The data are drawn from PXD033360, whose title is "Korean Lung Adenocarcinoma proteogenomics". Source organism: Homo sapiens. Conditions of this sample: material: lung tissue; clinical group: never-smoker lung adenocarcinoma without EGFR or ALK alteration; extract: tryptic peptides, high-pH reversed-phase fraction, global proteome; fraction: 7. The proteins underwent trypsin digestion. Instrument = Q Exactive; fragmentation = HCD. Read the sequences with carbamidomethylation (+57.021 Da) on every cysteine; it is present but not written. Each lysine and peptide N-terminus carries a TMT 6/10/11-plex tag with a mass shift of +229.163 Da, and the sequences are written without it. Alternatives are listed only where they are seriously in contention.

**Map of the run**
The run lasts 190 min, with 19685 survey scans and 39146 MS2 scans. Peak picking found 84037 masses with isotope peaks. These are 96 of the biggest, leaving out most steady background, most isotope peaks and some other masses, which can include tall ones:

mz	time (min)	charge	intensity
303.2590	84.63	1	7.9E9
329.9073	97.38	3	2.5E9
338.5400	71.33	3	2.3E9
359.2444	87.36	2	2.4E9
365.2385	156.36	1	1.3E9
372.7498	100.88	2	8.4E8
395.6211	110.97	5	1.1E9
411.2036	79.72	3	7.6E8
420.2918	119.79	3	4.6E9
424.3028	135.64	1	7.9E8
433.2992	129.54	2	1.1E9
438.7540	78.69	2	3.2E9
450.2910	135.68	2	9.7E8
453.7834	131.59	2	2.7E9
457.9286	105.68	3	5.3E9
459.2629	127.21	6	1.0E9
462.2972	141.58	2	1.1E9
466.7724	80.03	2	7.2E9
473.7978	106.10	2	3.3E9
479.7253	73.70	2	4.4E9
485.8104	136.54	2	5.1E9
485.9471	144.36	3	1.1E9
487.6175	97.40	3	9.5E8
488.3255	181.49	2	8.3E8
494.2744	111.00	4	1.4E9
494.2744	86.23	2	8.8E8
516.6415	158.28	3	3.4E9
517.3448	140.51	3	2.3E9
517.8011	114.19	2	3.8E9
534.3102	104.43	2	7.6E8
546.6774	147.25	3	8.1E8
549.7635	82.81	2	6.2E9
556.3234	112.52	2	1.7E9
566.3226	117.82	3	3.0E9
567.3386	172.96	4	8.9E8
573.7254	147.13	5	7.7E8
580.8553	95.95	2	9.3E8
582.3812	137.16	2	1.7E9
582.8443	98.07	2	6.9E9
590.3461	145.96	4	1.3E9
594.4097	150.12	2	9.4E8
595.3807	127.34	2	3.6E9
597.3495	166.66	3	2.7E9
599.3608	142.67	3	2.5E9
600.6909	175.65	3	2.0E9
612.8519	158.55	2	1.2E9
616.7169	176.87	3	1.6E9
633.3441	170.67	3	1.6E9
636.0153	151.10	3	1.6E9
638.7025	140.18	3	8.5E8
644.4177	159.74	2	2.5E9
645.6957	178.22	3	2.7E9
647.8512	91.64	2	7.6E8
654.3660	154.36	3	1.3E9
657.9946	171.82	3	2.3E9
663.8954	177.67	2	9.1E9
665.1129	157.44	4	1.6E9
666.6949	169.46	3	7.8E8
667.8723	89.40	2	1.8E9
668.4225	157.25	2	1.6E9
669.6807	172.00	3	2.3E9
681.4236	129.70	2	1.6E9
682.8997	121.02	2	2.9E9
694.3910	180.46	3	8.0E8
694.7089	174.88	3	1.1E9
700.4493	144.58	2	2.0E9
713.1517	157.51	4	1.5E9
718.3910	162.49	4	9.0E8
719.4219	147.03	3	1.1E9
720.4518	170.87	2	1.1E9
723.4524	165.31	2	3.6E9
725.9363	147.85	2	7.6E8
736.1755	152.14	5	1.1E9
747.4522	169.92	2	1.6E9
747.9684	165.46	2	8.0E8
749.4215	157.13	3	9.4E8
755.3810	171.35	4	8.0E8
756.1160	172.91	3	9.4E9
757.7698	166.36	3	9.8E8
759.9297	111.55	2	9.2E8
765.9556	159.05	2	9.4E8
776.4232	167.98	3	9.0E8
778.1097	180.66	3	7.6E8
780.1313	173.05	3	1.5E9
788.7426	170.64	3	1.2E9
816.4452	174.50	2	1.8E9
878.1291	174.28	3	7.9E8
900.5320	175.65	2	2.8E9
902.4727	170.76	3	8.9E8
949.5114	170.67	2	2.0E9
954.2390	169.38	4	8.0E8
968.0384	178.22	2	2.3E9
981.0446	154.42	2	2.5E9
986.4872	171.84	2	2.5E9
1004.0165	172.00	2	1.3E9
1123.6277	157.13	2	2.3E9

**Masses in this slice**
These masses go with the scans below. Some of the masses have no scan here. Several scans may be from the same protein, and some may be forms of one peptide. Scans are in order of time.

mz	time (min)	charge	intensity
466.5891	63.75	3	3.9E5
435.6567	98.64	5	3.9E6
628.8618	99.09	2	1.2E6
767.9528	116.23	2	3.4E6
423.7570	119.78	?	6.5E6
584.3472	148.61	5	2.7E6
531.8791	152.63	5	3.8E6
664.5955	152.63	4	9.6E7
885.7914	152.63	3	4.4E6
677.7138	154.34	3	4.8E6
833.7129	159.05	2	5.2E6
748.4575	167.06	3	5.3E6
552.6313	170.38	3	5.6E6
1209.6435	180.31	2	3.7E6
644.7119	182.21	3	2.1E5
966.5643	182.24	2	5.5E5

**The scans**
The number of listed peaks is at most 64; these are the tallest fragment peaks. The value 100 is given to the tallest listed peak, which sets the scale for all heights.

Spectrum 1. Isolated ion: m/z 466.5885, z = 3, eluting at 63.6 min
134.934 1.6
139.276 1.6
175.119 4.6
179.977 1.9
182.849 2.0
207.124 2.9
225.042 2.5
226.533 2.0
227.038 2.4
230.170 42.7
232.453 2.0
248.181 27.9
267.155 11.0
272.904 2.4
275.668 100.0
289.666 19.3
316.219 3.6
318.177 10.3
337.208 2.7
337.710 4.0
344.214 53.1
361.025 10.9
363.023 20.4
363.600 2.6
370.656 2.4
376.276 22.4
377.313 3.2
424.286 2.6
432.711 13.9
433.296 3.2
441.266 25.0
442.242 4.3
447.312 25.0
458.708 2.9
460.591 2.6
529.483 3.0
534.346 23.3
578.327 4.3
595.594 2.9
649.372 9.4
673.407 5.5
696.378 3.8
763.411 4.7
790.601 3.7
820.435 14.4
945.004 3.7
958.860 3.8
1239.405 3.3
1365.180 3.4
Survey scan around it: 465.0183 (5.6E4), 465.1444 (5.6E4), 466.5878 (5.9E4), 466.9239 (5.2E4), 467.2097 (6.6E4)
Top hit: NPHGNDSAK
Conf.: 99%
Ions assigned: cleaved tag 230.170 | b3++ 289.666 | a1 316.219 | b4++ 318.177 | b1 344.214 | y1 376.276 | b6++ 432.711 | b2 441.266 | y2 447.312 | y3 534.346 | b3 578.327 | y4 649.372 | y5 763.411 | y6 820.435

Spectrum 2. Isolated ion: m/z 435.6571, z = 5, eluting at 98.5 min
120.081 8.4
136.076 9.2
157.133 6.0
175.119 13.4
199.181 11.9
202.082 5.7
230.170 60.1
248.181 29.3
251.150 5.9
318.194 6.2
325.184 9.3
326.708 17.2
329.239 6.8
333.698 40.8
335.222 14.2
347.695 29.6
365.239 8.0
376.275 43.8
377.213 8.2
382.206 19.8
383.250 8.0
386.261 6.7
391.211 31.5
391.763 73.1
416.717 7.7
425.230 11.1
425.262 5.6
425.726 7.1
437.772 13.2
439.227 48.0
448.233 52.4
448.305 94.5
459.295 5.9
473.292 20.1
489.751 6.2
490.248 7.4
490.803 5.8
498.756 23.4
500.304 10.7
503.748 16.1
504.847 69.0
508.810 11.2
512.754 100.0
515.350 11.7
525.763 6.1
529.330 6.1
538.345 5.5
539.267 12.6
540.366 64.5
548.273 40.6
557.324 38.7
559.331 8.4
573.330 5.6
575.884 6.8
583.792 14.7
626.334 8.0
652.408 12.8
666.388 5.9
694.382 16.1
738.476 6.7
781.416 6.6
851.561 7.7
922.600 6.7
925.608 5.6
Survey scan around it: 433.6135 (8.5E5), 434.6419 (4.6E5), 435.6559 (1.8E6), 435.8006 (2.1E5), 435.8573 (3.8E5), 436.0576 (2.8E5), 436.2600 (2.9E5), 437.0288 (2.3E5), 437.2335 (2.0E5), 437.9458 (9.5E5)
Top hit: VGNGHSNEAALILHRK
Conf.: 99%
Ions assigned: internal SN 202.082 | cleaved tag 230.170 | internal LH 251.150 | y3-NH3++ 326.708 | b1 329.239 | y3++ 335.222 | b5++ 347.695 | y1 376.275 | b6-H2O++ 382.206 | y4-NH3++ 383.250 | b2 386.261 | b6++ 391.211 | y4++ 391.763 | b7-H2O++ 439.227 | b7++ 448.233 | y5++ 448.305 | b3 500.304 | b8-H2O++ 503.748 | y6++ 504.847 | b8++ 512.754 | y2-NH3 515.350 | a4 529.330 | b9-H2O++ 539.267 | y7++ 540.366 | b9++ 548.273 | b4 557.324 | y8++ 575.884 | b10++ 583.792 | y3-NH3 652.408 | a5 666.388 | b5 694.382 | b6 781.416

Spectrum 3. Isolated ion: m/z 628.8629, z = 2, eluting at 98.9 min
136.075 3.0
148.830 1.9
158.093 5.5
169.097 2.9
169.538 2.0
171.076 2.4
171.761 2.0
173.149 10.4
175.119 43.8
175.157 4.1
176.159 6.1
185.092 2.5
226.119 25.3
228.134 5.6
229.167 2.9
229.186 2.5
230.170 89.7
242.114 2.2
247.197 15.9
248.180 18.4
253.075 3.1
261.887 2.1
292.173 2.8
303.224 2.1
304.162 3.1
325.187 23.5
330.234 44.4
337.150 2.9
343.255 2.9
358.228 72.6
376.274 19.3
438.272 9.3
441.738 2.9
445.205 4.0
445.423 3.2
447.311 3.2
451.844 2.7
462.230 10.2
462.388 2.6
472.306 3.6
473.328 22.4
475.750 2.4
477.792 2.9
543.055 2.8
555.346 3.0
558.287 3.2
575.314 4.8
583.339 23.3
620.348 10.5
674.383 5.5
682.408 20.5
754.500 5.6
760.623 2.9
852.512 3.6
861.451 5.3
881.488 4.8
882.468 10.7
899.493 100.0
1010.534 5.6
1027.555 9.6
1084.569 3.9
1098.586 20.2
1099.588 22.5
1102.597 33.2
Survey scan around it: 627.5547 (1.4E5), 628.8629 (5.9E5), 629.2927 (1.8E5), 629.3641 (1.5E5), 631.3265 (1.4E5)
Top hit: QPQVLGTER
Conf.: 99%
Ions assigned: y1-NH3 158.093 | y1 175.119 | internal PQ 226.119 | internal QV 228.134 | cleaved tag 230.170 | y2 304.162 | internal PQV 325.187 | a1 330.234 | b1 358.228 | internal PQVL 438.272 | y8-NH3++ 441.738 | y4-NH3 445.205 | y4 462.230 | a3 555.346 | y5-NH3 558.287 | y5 575.314 | b3 583.339 | parent-NH3++ 620.348 | y6 674.383 | b4 682.408 | b6 852.512 | y8-H2O 881.488 | y8-NH3 882.468 | y8 899.493

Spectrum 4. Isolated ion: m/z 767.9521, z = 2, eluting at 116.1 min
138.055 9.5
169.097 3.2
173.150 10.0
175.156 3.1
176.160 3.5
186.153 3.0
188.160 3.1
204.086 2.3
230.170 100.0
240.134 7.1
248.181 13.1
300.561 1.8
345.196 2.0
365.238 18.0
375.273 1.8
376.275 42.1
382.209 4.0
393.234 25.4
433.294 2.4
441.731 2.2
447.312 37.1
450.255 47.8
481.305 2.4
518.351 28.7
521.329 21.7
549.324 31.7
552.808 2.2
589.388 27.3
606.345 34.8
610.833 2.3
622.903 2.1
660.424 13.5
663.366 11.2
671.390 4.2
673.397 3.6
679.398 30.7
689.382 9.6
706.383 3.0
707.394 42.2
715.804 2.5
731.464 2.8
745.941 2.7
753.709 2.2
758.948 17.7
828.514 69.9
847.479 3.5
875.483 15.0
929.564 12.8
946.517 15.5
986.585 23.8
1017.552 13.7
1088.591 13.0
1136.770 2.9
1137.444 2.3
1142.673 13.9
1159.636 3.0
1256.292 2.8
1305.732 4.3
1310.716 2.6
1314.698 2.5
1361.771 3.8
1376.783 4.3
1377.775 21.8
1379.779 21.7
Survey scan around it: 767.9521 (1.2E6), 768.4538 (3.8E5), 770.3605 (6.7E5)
Top hit: YGVGTPAAAAAK
Conf.: 99%
Ions assigned: internal PA 169.097 | cleaved tag 230.170 | internal PAA 240.134 | a1 365.238 | y1 376.275 | internal PAAAA 382.209 | b1 393.234 | y2 447.312 | b2 450.255 | y3 518.351 | a3 521.329 | b3 549.324 | y4 589.388 | b4 606.345 | y5 660.424 | a5 679.398 | b5-H2O 689.382 | b5 707.394 | y6 731.464 | parent-H2O++ 758.948 | y7 828.514 | b7 875.483 | y8 929.564 | b8 946.517 | y9 986.585 | b9 1017.552 | b10 1088.591 | y11 1142.673 | b11 1159.636

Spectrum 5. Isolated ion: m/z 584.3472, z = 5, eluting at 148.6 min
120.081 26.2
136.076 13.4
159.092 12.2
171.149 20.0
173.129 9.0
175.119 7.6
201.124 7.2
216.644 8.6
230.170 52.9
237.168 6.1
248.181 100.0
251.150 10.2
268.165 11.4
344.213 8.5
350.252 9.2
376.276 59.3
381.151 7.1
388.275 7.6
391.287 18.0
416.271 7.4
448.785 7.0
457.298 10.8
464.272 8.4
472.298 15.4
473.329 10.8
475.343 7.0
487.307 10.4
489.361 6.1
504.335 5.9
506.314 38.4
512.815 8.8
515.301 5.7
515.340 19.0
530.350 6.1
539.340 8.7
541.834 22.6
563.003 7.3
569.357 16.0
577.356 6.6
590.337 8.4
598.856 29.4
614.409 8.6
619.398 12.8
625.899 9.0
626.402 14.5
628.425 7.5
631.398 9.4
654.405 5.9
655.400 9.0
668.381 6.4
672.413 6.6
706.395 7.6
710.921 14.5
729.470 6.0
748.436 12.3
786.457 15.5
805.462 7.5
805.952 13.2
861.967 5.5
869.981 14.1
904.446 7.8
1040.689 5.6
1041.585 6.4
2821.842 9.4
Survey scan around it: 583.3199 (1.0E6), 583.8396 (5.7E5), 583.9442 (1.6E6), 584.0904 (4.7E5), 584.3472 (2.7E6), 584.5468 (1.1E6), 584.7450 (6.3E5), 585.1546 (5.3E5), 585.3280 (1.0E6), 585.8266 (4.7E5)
Top hit: no confident match

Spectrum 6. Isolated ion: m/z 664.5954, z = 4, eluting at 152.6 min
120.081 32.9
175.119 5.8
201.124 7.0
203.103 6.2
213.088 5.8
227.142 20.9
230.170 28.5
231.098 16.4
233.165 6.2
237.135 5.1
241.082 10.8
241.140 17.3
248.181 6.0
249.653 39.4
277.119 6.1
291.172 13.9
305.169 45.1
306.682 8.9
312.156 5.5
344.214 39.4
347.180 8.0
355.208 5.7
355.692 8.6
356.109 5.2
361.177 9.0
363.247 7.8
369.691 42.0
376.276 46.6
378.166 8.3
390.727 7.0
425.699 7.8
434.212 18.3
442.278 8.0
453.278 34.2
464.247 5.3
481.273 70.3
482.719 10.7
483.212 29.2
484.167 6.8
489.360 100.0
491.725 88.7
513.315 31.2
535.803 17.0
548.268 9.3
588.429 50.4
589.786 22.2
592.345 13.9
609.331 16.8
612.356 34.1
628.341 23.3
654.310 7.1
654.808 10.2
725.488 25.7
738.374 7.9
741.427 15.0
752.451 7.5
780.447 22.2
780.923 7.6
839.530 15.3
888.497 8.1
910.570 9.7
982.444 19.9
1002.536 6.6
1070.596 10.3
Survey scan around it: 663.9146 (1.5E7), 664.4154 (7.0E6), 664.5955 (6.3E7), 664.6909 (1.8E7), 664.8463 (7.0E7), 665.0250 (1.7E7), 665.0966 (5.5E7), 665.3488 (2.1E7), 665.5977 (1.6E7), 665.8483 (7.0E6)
Top hit: NHQEEDLTEFLCANHVLK
Conf.: 99%
Ions assigned: F immonium 120.081 | internal TE-CO 203.103 | internal TE-H2O 213.088 | cleaved tag 230.170 | internal TE 231.098 | internal HV 237.135 | b2++ 241.140 | internal EF 277.119 | b3++ 305.169 | b1 344.214 | b4-NH3++ 361.177 | y4++ 363.247 | b4++ 369.691 | y1 376.276 | internal TEF 378.166 | b5-NH3++ 425.699 | b5++ 434.212 | a2 453.278 | b2-NH3 464.247 | b2 481.273 | b6-H2O++ 482.719 | b6-NH3++ 483.212 | y2 489.360 | b6++ 491.725 | y7++ 535.803 | b7++ 548.268 | y3 588.429 | b8-H2O++ 589.786 | y8++ 592.345 | b3 609.331 | b9-H2O++ 654.310 | b9-H2O++ M+1 654.808 | y4 725.488 | b4 738.374 | y11++ 780.923 | y5 839.530 | y6 910.570 | b6 982.444 | y7 1070.596

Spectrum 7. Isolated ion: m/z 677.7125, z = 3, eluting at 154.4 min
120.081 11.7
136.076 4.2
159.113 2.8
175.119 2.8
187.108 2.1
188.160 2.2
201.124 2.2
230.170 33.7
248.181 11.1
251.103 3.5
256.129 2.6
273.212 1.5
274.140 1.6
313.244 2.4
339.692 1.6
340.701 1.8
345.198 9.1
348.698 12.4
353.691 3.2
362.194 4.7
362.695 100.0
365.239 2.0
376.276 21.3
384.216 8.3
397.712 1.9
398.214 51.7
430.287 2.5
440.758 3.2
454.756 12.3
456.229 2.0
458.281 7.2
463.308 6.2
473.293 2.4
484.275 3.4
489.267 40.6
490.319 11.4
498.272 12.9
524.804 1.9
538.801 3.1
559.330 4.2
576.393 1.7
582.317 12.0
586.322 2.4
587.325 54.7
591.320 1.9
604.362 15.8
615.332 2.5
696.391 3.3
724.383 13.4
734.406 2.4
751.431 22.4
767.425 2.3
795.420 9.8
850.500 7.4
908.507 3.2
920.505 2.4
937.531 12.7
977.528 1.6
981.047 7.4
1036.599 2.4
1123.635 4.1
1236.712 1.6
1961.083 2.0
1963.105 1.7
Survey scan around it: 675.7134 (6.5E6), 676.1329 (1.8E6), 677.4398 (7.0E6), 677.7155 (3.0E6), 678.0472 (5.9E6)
Top hit: DIEHALSVSVFNNK
Conf.: 99%
Ions assigned: F immonium 120.081 | internal SV-CO 159.113 | internal SV 187.108 | internal LS 201.124 | cleaved tag 230.170 | internal SVS-H2O 256.129 | internal SVS 274.140 | b1 345.198 | b4-H2O++ 353.691 | b4++ 362.695 | y1 376.276 | b5++ 398.214 | a2 430.287 | b6++ 454.756 | b2 458.281 | y2-NH3 473.293 | b7-H2O++ 489.267 | y2 490.319 | b7++ 498.272 | b8-H2O++ 538.801 | a3 559.330 | b9-H2O++ 582.317 | b3 587.325 | b9++ 591.320 | y3 604.362 | a4 696.391 | b4 724.383 | y4-NH3 734.406 | y4 751.431 | a5 767.425 | b5 795.420 | y5 850.500 | b6 908.507 | y6-NH3 920.505 | y6 937.531 | b7-H2O 977.528 | y7 1036.599 | y8 1123.635 | y9 1236.712

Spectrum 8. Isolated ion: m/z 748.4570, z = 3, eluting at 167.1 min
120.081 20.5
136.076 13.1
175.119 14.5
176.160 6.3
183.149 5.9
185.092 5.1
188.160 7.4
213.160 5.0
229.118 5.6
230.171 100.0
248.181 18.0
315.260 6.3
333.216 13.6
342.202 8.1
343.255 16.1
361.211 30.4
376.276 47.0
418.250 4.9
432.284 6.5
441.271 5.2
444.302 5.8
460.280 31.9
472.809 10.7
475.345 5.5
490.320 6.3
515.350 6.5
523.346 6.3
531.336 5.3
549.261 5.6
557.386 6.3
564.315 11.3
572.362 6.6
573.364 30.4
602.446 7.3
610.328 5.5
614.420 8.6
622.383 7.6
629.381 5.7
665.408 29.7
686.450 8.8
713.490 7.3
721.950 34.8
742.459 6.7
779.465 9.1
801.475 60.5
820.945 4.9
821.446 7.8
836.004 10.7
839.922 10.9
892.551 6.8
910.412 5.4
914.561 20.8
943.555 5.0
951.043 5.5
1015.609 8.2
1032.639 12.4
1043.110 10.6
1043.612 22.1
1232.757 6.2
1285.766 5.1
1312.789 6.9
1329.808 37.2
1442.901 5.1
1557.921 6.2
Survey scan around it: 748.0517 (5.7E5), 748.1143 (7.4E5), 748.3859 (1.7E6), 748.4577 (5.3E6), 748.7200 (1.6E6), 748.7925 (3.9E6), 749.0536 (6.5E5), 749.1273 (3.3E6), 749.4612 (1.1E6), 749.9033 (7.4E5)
Top hit: MVLLDLPSISSQVVRK
Conf.: 99%
Ions assigned: internal PS 185.092 | internal VL 213.160 | internal LD 229.118 | cleaved tag 230.171 | a1 333.216 | internal LLD 342.202 | b1 361.211 | y1 376.276 | a2 432.284 | internal VLLD 441.271 | b2 460.280 | y2-NH3 515.350 | b3 573.364 | y3-NH3 614.420 | y10++ 665.408 | b4 686.450 | y4-NH3 713.490 | y11++ 721.950 | parent-H2O+++ 742.459 | y12++ 779.465 | b5 801.475 | y13++ 836.004 | y14++ 892.551 | b6 914.561 | y7-NH3 1015.609 | y7 1032.639 | y9 1232.757 | y10-NH3 1312.789 | y10 1329.808 | y11 1442.901 | y12 1557.921

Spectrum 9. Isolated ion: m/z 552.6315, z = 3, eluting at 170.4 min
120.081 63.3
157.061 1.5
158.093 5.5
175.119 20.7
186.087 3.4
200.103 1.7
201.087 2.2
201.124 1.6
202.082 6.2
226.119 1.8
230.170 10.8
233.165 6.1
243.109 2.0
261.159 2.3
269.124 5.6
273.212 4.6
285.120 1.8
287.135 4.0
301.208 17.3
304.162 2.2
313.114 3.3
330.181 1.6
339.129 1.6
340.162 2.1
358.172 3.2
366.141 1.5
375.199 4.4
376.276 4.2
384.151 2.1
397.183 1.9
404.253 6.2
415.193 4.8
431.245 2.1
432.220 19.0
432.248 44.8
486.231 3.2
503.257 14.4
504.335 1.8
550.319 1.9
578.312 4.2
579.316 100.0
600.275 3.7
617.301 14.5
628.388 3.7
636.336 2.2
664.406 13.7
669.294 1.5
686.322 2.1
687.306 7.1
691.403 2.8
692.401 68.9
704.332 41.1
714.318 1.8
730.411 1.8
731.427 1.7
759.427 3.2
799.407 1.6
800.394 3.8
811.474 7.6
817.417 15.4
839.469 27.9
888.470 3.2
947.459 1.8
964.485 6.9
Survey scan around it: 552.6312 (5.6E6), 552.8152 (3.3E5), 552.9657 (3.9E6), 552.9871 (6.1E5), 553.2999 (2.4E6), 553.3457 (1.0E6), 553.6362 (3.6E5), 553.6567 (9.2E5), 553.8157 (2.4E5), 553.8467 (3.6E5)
Top hit: AMFIFLSNAGAER
Conf.: 99%
Ions assigned: F immonium 120.081 | y1-NH3 158.093 | y1 175.119 | internal NA 186.087 | internal AGA 200.103 | internal AE 201.087 | internal LS 201.124 | internal SN 202.082 | cleaved tag 230.170 | internal FI-CO 233.165 | internal NAG 243.109 | internal FI 261.159 | a1 273.212 | y2-NH3 287.135 | b1 301.208 | y2 304.162 | y3-NH3 358.172 | y3 375.199 | a2 404.253 | y4-NH3 415.193 | y4 432.220 | b2 432.248 | y5-NH3 486.231 | y5 503.257 | b3 579.316 | y6-NH3 600.275 | y6 617.301 | a4 664.406 | y7-H2O 686.322 | y7-NH3 687.306 | b4 692.401 | y7 704.332 | y8-H2O 799.407 | y8-NH3 800.394 | a5 811.474 | y8 817.417 | b5 839.469 | y9-NH3 947.459 | y9 964.485

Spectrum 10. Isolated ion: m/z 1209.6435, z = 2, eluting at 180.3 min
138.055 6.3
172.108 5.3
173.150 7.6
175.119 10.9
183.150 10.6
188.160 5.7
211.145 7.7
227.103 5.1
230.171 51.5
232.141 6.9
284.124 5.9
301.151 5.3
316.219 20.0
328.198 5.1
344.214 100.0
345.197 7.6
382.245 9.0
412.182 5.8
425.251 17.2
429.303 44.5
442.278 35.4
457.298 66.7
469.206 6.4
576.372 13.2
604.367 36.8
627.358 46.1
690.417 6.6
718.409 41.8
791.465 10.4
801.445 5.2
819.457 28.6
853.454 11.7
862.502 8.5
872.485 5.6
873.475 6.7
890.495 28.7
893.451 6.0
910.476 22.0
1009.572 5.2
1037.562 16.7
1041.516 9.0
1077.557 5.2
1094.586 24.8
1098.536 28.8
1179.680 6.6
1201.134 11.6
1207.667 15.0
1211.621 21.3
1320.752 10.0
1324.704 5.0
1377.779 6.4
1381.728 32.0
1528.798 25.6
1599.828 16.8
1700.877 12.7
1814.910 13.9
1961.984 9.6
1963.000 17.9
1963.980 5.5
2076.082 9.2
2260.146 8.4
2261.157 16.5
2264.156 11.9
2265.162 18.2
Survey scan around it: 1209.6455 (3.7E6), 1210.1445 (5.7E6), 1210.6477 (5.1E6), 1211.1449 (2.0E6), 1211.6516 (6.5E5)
Top hit: NLFNTAFGLLGMGPEGQPLGR
Conf.: 99%
Ions assigned: y1 175.119 | internal PL-CO 183.150 | internal PL 211.145 | internal PE 227.103 | cleaved tag 230.171 | y2 232.141 | internal GPE 284.124 | a1 316.219 | y3-NH3 328.198 | b1 344.214 | internal PEGQ 412.182 | y4-NH3 425.251 | a2 429.303 | y4 442.278 | b2 457.298 | a3 576.372 | b3 604.367 | y6 627.358 | a4 690.417 | b4 718.409 | a5 791.465 | b5-H2O 801.445 | b5 819.457 | y8 853.454 | a6 862.502 | b6-H2O 872.485 | b6-NH3 873.475 | b6 890.495 | y9-NH3 893.451 | y9 910.476 | a7 1009.572 | b7 1037.562 | y10 1041.516 | b8-NH3 1077.557 | b8 1094.586 | y11 1098.536 | a9 1179.680 | parent-NH3++ 1201.134 | b9 1207.667 | y12 1211.621 | b10 1320.752 | y13 1324.704 | b11 1377.779 | y14 1381.728 | y15 1528.798 | y16 1599.828 | y17 1700.877 | y18 1814.910 | y19 1961.984 | y19 M+1 1963.000

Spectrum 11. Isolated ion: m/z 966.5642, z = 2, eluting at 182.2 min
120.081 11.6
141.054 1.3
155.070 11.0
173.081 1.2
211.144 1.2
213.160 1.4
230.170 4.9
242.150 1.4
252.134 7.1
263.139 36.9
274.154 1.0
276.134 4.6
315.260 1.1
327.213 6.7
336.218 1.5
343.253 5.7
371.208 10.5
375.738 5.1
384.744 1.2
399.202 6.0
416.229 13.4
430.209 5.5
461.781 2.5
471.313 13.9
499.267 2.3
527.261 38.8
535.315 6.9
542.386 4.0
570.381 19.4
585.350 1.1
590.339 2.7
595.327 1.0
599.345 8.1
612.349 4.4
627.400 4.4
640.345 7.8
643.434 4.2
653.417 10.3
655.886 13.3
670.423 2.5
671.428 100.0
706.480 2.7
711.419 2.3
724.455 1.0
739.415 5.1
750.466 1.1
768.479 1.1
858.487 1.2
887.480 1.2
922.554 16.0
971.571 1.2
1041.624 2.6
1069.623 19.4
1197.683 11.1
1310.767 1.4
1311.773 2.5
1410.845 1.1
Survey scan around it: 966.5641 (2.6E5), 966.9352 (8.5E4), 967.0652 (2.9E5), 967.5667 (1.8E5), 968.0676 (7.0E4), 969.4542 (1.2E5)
Top hit: IQVTPPGFQLVFLPF
Conf.: 99%
Ions assigned: F immonium 120.081 | internal LP 211.144 | internal LV 213.160 | cleaved tag 230.170 | internal QL 242.150 | internal PPG 252.134 | y2 263.139 | internal FQ 276.134 | a1 315.260 | b1 343.253 | internal PPGF 399.202 | internal PGFQ 430.209 | b2 471.313 | internal PPGFQ 527.261 | a3 542.386 | b3 570.381 | internal PPGFQL 640.345 | a4 643.434 | b4-H2O 653.417 | b4 671.428 | b5-H2O 750.466 | b5 768.479 | b7 922.554 | a8 1041.624 | b8 1069.623 | b9 1197.683 | b10 1310.767

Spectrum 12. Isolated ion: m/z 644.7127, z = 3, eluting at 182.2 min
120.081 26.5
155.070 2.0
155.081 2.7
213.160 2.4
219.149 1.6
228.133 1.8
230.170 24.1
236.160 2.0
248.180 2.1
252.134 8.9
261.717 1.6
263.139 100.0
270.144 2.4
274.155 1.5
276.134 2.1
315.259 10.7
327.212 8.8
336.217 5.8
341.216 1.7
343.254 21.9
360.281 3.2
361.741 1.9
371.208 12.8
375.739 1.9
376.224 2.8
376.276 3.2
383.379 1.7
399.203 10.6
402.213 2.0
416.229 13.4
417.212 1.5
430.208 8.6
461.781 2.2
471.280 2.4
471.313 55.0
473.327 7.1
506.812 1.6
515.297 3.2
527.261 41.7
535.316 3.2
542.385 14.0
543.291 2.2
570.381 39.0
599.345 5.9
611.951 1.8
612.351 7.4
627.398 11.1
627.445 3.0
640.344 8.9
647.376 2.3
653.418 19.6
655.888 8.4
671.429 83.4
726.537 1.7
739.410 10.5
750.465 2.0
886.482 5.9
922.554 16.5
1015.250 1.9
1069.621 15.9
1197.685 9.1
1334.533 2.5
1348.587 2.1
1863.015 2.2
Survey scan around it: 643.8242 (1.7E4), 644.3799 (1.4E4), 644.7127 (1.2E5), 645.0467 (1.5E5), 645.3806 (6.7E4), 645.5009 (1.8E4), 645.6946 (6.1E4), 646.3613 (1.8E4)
Same neutral mass as scan 11, in a different charge state and at about the same time. Shared peaks include scan 11's b1, b2, b3, b4, b7, b8, b9 and y2.
Top hit: IQVTPPGFQLVFLPF
Conf.: 99%
Ions assigned: F immonium 120.081 | internal PG 155.081 | internal LV 213.160 | internal QV 228.133 | cleaved tag 230.170 | internal PPG 252.134 | y2 263.139 | internal FQ 276.134 | a1 315.259 | internal QLV 341.216 | b1 343.254 | y3 376.224 | internal PPGF 399.203 | internal PGFQ 430.208 | b2 471.313 | internal PPGFQ 527.261 | a3 542.385 | internal PGFQL 543.291 | b3 570.381 | internal PPGFQL 640.344 | b4-H2O 653.418 | b4 671.429 | b5-H2O 750.465 | b7 922.554 | b8 1069.621 | b9 1197.685

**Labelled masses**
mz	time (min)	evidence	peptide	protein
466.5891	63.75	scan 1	NPHGNDSAK	XRCC6
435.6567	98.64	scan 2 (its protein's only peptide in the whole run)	VGNGHSNEAALILHRK	MAN2A1 (rests on one peptide)
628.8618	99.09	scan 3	QPQVLGTER	APOBR
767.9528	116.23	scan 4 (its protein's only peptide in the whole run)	YGVGTPAAAAAK	ELN (or a close relative) (rests on one peptide)
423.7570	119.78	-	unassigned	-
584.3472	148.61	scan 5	unassigned	-
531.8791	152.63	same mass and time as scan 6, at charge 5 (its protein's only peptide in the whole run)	NHQEEDLTEFLCANHVLK	CNPY3 (rests on one peptide)
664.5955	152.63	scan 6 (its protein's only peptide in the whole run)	NHQEEDLTEFLCANHVLK	CNPY3 (rests on one peptide)
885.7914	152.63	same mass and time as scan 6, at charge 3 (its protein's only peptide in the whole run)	NHQEEDLTEFLCANHVLK	CNPY3 (rests on one peptide)
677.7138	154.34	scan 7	DIEHALSVSVFNNK	TOR1A
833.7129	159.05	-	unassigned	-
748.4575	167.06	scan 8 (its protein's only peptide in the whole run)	MVLLDLPSISSQVVRK	VPS53 (rests on one peptide)
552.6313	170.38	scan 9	AMFIFLSNAGAER	TOR1A
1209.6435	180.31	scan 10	NLFNTAFGLLGMGPEGQPLGR	MVP
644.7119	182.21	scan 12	IQVTPPGFQLVFLPF	XRCC6
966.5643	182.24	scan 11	IQVTPPGFQLVFLPF	XRCC6

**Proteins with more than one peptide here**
- Scans 1, 11 and 12: 2 peptides of X-ray repair cross-complementing protein 6 (XRCC6, P12956). These scans cover residues 174-182 and 425-439 of its 609 residues.
- Scans 7 and 9: 2 peptides of Torsin-1A (TOR1A, O14656). These scans cover residues 201-213 and 235-248 of its 332 residues.